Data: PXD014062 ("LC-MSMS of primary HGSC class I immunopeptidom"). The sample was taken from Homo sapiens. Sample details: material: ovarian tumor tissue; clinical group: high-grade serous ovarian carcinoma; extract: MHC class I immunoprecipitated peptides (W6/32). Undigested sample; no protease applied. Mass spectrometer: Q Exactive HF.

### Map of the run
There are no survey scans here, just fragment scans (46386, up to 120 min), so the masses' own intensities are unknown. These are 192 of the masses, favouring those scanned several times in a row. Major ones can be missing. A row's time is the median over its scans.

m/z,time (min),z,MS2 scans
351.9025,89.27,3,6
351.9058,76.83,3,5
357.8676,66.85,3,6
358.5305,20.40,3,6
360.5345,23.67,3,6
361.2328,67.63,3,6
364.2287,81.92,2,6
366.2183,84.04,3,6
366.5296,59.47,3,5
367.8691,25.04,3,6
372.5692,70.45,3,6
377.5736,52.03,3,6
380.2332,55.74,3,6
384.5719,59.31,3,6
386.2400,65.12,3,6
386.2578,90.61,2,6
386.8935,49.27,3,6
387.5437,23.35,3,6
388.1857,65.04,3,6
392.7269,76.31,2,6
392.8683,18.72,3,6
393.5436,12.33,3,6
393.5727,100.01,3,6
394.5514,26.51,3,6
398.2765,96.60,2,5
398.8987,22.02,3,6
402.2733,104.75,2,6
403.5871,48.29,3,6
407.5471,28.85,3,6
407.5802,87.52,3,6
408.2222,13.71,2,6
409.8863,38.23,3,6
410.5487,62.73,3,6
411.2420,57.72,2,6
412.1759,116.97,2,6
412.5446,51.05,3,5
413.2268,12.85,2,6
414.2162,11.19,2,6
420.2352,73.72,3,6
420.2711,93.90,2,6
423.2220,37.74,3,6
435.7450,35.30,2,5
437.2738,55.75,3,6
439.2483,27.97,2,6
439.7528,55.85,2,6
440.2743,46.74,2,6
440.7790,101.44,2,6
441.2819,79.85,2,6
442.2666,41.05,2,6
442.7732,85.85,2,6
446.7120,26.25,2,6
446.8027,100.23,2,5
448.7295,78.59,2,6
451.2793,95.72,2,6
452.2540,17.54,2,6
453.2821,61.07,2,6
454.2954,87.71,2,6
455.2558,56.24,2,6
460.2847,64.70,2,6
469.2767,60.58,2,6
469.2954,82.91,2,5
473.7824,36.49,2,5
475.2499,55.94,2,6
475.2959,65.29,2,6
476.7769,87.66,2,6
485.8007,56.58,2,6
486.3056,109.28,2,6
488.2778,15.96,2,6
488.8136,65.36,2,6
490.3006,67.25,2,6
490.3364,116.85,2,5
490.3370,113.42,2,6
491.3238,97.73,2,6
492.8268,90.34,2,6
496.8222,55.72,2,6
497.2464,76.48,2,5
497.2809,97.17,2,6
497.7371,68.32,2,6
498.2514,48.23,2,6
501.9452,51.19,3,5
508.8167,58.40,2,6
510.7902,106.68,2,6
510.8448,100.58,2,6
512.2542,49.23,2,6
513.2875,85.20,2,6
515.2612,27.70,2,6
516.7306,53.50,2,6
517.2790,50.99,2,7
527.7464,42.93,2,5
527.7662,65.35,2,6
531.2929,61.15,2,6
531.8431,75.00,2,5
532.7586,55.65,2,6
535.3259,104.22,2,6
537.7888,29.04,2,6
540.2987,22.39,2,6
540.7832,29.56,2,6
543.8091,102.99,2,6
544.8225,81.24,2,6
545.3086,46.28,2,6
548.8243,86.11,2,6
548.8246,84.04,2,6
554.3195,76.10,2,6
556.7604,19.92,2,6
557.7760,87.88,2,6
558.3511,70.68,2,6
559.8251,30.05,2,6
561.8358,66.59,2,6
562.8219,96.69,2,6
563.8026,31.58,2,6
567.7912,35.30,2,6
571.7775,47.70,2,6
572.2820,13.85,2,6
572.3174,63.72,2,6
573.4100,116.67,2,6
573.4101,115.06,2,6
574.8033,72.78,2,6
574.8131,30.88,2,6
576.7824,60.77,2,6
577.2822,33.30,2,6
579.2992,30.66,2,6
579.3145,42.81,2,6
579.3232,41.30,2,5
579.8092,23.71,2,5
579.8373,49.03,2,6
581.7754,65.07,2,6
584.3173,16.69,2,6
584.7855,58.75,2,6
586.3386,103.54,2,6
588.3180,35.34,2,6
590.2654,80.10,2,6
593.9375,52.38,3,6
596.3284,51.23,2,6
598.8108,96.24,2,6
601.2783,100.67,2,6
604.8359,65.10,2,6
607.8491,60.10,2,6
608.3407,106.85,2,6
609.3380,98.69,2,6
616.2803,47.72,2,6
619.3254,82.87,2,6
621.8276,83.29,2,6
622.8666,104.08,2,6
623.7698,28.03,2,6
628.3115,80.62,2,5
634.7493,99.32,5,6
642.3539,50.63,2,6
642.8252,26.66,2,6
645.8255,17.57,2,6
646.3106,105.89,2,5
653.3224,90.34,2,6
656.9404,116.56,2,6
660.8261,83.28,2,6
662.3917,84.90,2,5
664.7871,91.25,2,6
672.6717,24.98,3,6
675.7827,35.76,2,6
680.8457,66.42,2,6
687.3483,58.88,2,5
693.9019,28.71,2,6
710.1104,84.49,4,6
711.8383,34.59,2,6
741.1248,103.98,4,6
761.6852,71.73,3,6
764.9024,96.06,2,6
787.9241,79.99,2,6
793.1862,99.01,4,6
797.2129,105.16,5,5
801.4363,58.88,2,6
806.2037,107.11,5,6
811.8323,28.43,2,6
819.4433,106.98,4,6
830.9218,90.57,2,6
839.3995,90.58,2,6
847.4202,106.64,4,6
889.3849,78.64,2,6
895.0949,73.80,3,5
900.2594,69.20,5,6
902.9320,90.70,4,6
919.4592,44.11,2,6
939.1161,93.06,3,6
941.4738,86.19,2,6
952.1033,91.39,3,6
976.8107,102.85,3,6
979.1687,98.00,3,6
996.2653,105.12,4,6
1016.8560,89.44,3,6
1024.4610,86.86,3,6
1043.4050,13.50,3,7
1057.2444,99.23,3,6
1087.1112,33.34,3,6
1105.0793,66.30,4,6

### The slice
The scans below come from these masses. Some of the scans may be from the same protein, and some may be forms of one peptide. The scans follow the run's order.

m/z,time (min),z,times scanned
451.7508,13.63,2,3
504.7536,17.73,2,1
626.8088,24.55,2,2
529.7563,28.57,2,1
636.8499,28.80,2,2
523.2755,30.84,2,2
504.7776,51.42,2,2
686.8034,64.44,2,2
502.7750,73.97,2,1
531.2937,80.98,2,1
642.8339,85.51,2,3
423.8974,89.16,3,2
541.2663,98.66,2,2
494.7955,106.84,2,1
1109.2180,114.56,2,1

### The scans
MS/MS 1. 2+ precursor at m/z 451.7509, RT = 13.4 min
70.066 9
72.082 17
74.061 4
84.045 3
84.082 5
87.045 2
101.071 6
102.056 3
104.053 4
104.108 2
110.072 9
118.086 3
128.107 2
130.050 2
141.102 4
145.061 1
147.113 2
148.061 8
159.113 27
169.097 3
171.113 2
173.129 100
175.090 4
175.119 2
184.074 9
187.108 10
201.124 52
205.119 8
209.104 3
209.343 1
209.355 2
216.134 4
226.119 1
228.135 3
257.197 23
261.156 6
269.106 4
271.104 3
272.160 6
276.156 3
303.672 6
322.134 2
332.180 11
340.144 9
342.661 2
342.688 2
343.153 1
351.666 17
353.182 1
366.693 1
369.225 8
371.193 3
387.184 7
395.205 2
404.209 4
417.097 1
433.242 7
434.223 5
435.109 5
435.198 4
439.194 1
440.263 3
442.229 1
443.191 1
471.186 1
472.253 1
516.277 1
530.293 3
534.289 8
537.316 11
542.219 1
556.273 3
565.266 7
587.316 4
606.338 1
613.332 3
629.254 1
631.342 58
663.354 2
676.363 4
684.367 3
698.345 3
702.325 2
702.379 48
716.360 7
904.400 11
Labelled peaks: 147.113 is y1 +K, 261.156 is y2 +N, 433.242 is y4 +TA, 534.289 is y5 +T, 631.342 is y6 +P, 702.379 is y7 +A, 201.124 is b2 +TV, 272.160 is b3 +A, 516.277 is y5-H2O, 613.332 is y6-H2O, 684.367 is y7-H2O, 342.688 is y7-H2O++, 74.061 is a1, 173.129 is a2, 141.102 is internal-AP-CO, 169.097 is internal-AP, 171.113 is internal-VA, 371.193 is internal-APTT, 70.066 is imm P, 72.082 is imm V, 84.082 is imm K-NH3
Candidates: {"TVAPTTANK": "99%"}

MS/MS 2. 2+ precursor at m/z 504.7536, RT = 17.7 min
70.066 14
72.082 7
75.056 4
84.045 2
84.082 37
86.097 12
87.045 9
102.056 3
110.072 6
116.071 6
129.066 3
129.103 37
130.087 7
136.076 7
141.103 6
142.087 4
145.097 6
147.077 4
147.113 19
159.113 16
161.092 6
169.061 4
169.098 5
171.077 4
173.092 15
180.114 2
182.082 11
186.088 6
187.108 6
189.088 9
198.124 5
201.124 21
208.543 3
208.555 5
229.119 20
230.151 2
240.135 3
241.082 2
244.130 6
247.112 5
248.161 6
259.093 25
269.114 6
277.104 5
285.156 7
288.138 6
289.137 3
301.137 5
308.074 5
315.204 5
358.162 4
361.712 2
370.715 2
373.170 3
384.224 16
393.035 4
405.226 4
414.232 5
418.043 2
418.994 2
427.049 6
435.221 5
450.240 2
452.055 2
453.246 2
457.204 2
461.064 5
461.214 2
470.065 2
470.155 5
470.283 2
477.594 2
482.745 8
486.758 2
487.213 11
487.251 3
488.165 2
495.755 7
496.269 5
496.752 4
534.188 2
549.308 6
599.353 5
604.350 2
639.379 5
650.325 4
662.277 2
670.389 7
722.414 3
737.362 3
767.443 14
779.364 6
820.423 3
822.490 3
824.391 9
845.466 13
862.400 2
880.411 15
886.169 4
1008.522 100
Labelled peaks: 147.113 is y1 +K, 248.161 is y2 +T, 450.240 is y4 +CV, 549.308 is y5 +V, 779.364 is y7 +DD, 880.411 is y8 +T, 230.151 is b2 +KT, 862.400 is b8, 129.103 is y1-H2O, 130.087 is y1-NH3, 495.755 is parent-H2O++, 72.082 is imm V, 84.082 is imm K-NH3
Candidates: {"KTDDVCVTK": "90%"}

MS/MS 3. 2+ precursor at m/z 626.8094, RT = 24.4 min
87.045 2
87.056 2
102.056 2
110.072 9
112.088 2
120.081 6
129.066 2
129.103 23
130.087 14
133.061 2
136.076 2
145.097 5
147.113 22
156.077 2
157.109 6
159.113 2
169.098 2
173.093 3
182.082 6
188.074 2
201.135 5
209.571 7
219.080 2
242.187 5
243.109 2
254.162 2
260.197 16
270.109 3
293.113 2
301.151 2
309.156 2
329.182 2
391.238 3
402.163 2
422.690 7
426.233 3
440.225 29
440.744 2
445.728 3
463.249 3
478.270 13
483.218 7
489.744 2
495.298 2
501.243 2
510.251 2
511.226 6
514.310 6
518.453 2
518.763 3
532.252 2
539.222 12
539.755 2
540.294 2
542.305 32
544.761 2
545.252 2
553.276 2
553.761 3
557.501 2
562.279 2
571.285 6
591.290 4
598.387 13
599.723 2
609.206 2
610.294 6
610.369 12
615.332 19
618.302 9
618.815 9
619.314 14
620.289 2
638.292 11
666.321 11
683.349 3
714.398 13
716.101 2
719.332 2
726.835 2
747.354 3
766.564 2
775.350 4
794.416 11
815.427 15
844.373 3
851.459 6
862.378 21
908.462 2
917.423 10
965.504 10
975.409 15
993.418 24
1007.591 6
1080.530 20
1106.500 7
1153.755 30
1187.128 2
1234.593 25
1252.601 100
Labelled peaks: 147.113 is y1 +K, 260.197 is y2 +L, 391.238 is y3 +M, 478.270 is y4 +S, 615.332 is y5 +H, 714.398 is y6 +V, 851.459 is y7 +H, 426.233 is y7++, 965.504 is y8 +N, 1080.530 is y9 +D, 591.290 is y10++ +T, 173.093 is b2 +AT, 402.163 is b4 +DN, 539.222 is b5 +H, 638.292 is b6 +V, 775.350 is b7 +H, 862.378 is b8 +S, 993.418 is b9 +M, 1106.500 is b10 +L, 553.761 is b10++, 129.103 is y1-H2O, 130.087 is y1-NH3, 242.187 is y2-H2O, 532.252 is y9-NH3++, 844.373 is b8-H2O, 422.690 is b8-H2O++, 975.409 is b9-H2O, 145.097 is a2, 511.226 is a5, 610.294 is a6, 747.354 is a7, 618.302 is parent-NH3++, 87.056 is imm N, 110.072 is imm H
Candidates: {"ATDNHVHSMLK": "99%"}

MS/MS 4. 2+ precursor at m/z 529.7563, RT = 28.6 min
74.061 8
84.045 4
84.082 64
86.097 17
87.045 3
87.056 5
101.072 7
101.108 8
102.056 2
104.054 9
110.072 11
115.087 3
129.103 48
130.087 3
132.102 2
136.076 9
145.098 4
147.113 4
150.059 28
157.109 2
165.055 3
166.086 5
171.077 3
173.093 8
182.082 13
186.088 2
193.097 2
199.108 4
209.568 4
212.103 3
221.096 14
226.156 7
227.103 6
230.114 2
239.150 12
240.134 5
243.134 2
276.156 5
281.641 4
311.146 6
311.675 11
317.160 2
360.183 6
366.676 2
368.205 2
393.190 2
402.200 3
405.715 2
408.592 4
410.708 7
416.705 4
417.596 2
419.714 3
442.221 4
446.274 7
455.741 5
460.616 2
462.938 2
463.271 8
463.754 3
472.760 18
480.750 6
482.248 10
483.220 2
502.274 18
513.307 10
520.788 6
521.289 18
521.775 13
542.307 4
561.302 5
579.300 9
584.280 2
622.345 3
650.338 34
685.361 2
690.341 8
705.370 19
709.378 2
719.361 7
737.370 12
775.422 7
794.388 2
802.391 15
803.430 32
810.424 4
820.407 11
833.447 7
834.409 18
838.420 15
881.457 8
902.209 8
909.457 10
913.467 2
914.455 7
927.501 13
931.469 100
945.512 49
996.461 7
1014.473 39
Labelled peaks: 150.059 is y1 +M, 221.096 is y2 +A, 212.103 is b2 +NP, 368.205 is b3 +R, 482.248 is b4 +N, 579.300 is b5 +P, 650.338 is b6 +A, 737.370 is b7 +S, 838.420 is b8 +T, 419.714 is b8++, 909.457 is b9 +A, 281.641 is b5-NH3++, 317.160 is b6-NH3++, 719.361 is b7-H2O, 360.183 is b7-H2O++, 820.407 is b8-H2O, 410.708 is b8-H2O++, 87.056 is a1, 622.345 is a6, 709.378 is a7, 810.424 is a8, 881.457 is a9, 74.061 is imm T, 104.054 is imm M
Candidates: {"NPRNPASTAM": "99%"}

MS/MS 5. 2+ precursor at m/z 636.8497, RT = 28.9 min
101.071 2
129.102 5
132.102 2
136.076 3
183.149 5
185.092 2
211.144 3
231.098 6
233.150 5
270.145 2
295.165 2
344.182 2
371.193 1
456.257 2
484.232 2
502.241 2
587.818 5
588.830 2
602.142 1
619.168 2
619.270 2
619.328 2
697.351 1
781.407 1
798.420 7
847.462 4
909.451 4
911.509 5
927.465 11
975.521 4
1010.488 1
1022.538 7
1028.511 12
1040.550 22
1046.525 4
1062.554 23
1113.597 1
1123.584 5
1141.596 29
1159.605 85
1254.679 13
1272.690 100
Labelled peaks: 132.102 is y1 +L, 233.150 is y2 +T, 847.462 is y7, 975.521 is y8 +Q, 1062.554 is y9 +S, 1159.605 is y10 +P, 211.144 is b2 +LP, 911.509 is b8, 456.257 is b8++, 1040.550 is b9 +E, 1141.596 is b10 +T, 344.182 is y3-H2O, 1022.538 is b9-H2O, 1123.584 is b10-H2O, 183.149 is a2, 1113.597 is a10, 1272.690 is parent, 185.092 is internal-PS, 231.098 is internal-ET, 101.071 is imm Q
Candidates: {"LPSQSRNKETL": "99%"}

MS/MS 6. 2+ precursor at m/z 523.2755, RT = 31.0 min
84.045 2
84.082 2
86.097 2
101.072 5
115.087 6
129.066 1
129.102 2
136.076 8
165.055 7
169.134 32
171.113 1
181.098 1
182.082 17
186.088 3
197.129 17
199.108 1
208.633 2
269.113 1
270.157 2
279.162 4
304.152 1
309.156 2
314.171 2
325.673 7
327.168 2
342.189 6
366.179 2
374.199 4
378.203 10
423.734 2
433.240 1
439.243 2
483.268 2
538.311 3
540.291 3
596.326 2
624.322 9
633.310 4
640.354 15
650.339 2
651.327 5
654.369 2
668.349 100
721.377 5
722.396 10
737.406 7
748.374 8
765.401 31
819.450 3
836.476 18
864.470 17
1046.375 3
Labelled peaks: 182.082 is y1 +Y, 378.203 is y3 +PV, 186.088 is b2 +GQ, 342.189 is b3 +R, 439.243 is b4 +P, 540.291 is b5 +T, 668.349 is b6 +Q, 765.401 is b7 +P, 864.470 is b8 +V, 650.339 is b6-H2O, 651.327 is b6-NH3, 325.673 is b6-H2O++, 748.374 is b7-NH3, 374.199 is b7-H2O++, 423.734 is b8-H2O++, 640.354 is a6, 737.406 is a7, 836.476 is a8, 169.134 is internal-PV-CO, 171.113 is internal-PT-CO, 181.098 is internal-PT-H2O, 197.129 is internal-PV, 199.108 is internal-PT, 309.156 is internal-PTQ-H2O, 327.168 is internal-PTQ, 483.268 is internal-QRPT, 84.045 is imm Q-NH3, 101.072 is imm Q, 136.076 is imm Y
Candidates: {"GQRPTQPVY": "99%"}

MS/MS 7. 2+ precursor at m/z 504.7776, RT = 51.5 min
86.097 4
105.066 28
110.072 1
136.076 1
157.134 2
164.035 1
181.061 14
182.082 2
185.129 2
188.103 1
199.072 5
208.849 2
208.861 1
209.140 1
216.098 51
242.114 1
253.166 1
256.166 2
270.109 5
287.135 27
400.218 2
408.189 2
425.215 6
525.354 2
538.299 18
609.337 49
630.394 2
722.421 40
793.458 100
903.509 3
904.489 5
Labelled peaks: 182.082 is y1 +Y, 425.215 is y3 +RS, 538.299 is y4 +I, 609.337 is y5 +A, 722.421 is y6 +L, 793.458 is y7 +A, 216.098 is b2 +SQ, 287.135 is b3 +A, 400.218 is b4 +L, 408.189 is y3-NH3, 903.509 is y8-H2O, 904.489 is y8-NH3, 199.072 is b2-NH3, 270.109 is b3-NH3, 188.103 is a2, 157.134 is internal-AL-CO, 185.129 is internal-AL, 256.166 is internal-ALA, 86.097 is imm L/I, 136.076 is imm Y
Candidates: {"SQALAIRSY": "99%"}

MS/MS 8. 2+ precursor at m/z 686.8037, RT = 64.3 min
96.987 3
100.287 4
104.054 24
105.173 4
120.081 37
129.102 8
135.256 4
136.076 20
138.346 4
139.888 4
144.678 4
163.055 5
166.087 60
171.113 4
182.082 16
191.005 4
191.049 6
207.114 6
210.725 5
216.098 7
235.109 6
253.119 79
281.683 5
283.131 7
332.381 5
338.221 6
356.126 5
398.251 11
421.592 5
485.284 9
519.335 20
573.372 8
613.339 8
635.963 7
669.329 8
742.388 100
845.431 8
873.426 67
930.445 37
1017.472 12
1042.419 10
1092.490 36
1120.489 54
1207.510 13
Labelled peaks: 166.087 is y1 +F, 253.119 is y2 +S, 356.126 is y3 +C, 398.251 is b3 +RQI, 485.284 is b4 +S, 613.339 is b5 +Q, 742.388 is b6 +E, 873.426 is b7 +M, 930.445 is b8 +G, 1017.472 is b9 +S, 1120.489 is b10 +C, 1207.510 is b11 +S, 235.109 is y2-H2O, 845.431 is a7, 1092.490 is a10, 163.055 is internal-SC-CO, 191.049 is internal-SC, 216.098 is internal-SQ, 104.054 is imm M, 120.081 is imm F
Candidates: {"RQISQEMGSCSF": "99%"}

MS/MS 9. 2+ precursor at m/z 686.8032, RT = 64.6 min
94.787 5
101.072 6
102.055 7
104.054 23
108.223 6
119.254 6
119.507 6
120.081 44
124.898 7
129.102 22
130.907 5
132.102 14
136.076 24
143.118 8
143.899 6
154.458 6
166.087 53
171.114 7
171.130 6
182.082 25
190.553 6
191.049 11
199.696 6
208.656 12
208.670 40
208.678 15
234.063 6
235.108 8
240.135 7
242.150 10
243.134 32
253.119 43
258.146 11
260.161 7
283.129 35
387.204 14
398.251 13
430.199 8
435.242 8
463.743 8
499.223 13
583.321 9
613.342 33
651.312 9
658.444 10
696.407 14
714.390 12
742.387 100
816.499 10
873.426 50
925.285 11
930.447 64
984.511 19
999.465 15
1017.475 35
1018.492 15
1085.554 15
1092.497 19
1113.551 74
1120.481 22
Same precursor as scan 8 and at about the same time. The peaks in common include that scan's b5, b6, b7, b8, b9, b10, y1 and y2.
Labelled peaks: 166.087 is y1 +F, 253.119 is y2 +S, 398.251 is b3 +RQI, 613.342 is b5 +SQ, 742.387 is b6 +E, 873.426 is b7 +M, 930.447 is b8 +G, 1017.475 is b9 +S, 1120.481 is b10 +C, 235.108 is y2-H2O, 999.465 is b9-H2O, 714.390 is a6, 1092.497 is a10, 191.049 is internal-SC, 242.150 is internal-QI, 101.072 is imm Q, 102.055 is imm E, 104.054 is imm M, 120.081 is imm F
Candidates: {"RQISQEMGSCSF": "99%"}

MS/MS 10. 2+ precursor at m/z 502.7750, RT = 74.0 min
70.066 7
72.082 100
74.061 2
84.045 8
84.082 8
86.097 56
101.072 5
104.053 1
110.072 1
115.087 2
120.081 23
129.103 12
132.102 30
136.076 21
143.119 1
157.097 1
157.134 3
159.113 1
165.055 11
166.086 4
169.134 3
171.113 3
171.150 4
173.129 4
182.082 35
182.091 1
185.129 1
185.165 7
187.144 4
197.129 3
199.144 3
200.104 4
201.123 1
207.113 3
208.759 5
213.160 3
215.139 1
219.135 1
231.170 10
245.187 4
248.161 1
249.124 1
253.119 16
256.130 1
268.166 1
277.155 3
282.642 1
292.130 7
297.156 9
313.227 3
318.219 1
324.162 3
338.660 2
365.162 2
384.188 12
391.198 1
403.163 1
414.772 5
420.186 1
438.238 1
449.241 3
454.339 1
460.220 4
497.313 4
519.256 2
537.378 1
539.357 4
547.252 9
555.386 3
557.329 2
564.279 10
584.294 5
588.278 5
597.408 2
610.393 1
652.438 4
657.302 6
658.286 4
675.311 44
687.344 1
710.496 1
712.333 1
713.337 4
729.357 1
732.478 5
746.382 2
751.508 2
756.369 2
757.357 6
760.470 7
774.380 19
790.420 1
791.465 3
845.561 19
Labelled peaks: 132.102 is y1 +L, 231.170 is y2 +V, 256.130 is b3 +SPA, 384.188 is b4 +Q, 547.252 is b5 +Y, 675.311 is b6 +Q, 774.380 is b7 +V, 657.302 is b6-H2O, 658.286 is b6-NH3, 756.369 is b7-H2O, 757.357 is b7-NH3, 157.097 is a2, 519.256 is a5, 746.382 is a7, 171.150 is internal-VV-CO, 199.144 is internal-VV, 200.104 is internal-AQ, 292.130 is internal-QY, 297.156 is internal-PAQ, 391.198 is internal-YQV, 420.186 is internal-QYQ, 460.220 is internal-PAQY, 588.278 is internal-PAQYQ, 687.344 is internal-PAQYQV, 70.066 is imm P, 72.082 is imm V, 84.045 is imm Q-NH3, 86.097 is imm L/I, 101.072 is imm Q, 136.076 is imm Y
Candidates: {"SPAQYQVVL": "99%"}
Looks chimeric with: VLKLTPVAY (2+), giving 182.082 is y1, 213.160 is b2, 253.119 is y2, 449.241 is y4, 454.339 is b4, 555.386 is b5, 652.438 is b6, 751.508 is b7, 791.465 is y7

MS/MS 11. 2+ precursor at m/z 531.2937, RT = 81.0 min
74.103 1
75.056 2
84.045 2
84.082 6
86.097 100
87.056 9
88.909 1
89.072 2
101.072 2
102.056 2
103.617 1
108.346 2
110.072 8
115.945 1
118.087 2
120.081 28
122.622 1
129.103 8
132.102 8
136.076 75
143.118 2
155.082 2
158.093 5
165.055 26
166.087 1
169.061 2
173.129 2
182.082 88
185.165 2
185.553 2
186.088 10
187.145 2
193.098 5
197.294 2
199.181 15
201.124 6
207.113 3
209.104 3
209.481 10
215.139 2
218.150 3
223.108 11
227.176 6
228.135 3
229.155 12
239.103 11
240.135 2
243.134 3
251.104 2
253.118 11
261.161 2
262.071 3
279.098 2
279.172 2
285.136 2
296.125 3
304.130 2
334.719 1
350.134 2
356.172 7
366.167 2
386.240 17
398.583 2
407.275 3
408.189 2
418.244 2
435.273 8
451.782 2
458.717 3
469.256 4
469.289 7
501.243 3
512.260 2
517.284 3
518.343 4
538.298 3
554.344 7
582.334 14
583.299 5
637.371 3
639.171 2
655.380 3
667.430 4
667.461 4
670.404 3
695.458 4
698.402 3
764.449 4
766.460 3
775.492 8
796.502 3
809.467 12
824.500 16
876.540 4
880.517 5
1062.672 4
Labelled peaks: 182.082 is y1 +Y, 253.118 is y2 +A, 227.176 is b2 +LL, 435.273 is b4 +AH, 582.334 is b5 +F, 809.467 is b7 +IN, 880.517 is b8 +A, 350.134 is y3-NH3, 199.181 is a2, 407.275 is a4, 554.344 is a5, 158.093 is internal-NA-CO, 186.088 is internal-NA, 209.104 is internal-AH, 228.135 is internal-IN, 261.161 is internal-FI, 285.136 is internal-HF, 356.172 is internal-AHF, 469.256 is internal-LAHF, 512.260 is internal-HFIN, 86.097 is imm L/I, 87.056 is imm N, 110.072 is imm H, 120.081 is imm F, 136.076 is imm Y
Candidates: {"LLAHFINAY": "75%"}

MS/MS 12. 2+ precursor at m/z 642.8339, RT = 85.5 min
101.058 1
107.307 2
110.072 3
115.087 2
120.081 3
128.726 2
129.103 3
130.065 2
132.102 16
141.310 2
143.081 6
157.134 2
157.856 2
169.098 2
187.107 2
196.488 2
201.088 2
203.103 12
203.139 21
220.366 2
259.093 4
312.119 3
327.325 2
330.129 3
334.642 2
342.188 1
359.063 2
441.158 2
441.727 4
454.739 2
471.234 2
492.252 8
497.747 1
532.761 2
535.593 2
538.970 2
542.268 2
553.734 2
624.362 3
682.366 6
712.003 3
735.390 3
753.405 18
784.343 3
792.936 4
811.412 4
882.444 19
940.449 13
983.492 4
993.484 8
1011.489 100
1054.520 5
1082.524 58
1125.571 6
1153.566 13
Labelled peaks: 132.102 is y1 +L, 203.139 is y2 +A, 169.098 is b2 +AP, 624.362 is b5 +RWL, 753.405 is b6 +E, 882.444 is b7 +E, 441.727 is b7++, 1011.489 is b8 +E, 1082.524 is b9 +A, 1153.566 is b10 +A, 735.390 is b6-H2O, 993.484 is b8-H2O, 532.761 is b9-H2O++, 983.492 is a8, 1125.571 is a10, 115.087 is internal-AA-CO, 143.081 is internal-AA, 201.088 is internal-EA, 259.093 is internal-EE, 312.119 is internal-EEA-H2O, 330.129 is internal-EEA, 682.366 is internal-PRWLE, 811.412 is internal-PRWLEE
Candidates: {"APRWLEEEAAL": "99%"}

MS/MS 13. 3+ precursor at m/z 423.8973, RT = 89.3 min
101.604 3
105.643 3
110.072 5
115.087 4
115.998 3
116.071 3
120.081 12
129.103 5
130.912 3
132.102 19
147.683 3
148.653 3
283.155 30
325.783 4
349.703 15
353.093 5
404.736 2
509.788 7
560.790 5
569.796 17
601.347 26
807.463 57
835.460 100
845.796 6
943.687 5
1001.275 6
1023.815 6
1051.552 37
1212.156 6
Labelled peaks: 132.102 is y1 +L, 601.347 is b5, 349.703 is b6++ +P, 835.460 is b7 +H, 1051.552 is b9 +LC, 569.796 is b10++ +S, 560.790 is b10-H2O++, 807.463 is a7, 110.072 is imm H, 120.081 is imm F
Candidates: {"SPRIFPHLCSL": "99%"}

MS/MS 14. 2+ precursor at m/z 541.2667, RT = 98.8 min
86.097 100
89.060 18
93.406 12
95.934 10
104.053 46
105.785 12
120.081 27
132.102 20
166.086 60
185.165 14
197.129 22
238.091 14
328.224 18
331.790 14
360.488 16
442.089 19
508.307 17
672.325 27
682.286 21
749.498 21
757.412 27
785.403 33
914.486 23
Labelled peaks: none made
Candidates: unassigned

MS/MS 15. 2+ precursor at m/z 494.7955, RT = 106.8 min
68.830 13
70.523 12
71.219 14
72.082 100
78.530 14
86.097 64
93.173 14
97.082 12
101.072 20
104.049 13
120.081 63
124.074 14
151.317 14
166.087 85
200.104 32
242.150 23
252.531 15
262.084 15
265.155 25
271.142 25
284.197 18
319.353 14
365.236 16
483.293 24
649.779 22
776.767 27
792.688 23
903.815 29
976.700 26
Labelled peaks: 166.087 is y1 +F, 265.155 is y2 +V, 200.104 is b2 +AQ, 271.142 is b3 +A, 483.293 is b5 +LV, 242.150 is internal-LQ, 284.197 is internal-ALV, 72.082 is imm V, 86.097 is imm L/I, 101.072 is imm Q, 120.081 is imm F
Candidates: {"AQALVLQVF": "98%"}

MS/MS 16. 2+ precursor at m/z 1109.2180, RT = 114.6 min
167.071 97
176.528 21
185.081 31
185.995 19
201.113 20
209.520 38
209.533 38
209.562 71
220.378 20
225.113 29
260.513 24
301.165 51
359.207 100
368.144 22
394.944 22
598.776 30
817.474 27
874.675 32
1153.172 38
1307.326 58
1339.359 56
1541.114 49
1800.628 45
Labelled peaks: none made
Candidates: no peptide assigned

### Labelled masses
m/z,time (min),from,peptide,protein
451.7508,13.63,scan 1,TVAPTTANK,QSOX1
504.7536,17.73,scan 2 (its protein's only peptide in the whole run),KTDDVCVTK,PARP8 (rests on one peptide)
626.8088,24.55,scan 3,ATDNHVHSMLK,SCARA3
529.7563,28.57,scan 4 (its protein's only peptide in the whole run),NPRNPASTAM,PTCH1 (rests on one peptide)
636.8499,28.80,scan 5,LPSQSRNKETL,ZNF638
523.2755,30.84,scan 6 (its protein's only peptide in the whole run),GQRPTQPVY,SMG9 (rests on one peptide)
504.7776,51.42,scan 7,SQALAIRSY,MTCH1
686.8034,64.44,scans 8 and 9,RQISQEMGSCSF,SCARA3
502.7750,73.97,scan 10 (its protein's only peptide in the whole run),SPAQYQVVL,NAPRT (rests on one peptide)
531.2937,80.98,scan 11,LLAHFINAY (uncertain),"MTCH1, if the peptide is right"
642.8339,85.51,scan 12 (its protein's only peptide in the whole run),APRWLEEEAAL,PARP10 (rests on one peptide)
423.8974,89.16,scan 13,SPRIFPHLCSL,ZNF638
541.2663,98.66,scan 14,not assigned,-
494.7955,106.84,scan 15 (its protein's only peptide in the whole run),AQALVLQVF,NUDCD3 (rests on one peptide)
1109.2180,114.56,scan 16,not assigned,-

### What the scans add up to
- Scans 3, 8 and 9: 2 peptides of Scavenger receptor class A member 3 (SCARA3, Q6AZY7). These scans cover residues 165-176 and 366-376 of its 606 residues.
- Scans 5 and 13: 2 peptides of Zinc finger protein 638 (ZNF638, Q14966). These scans cover residues 189-199 and 420-430 of its 1978 residues.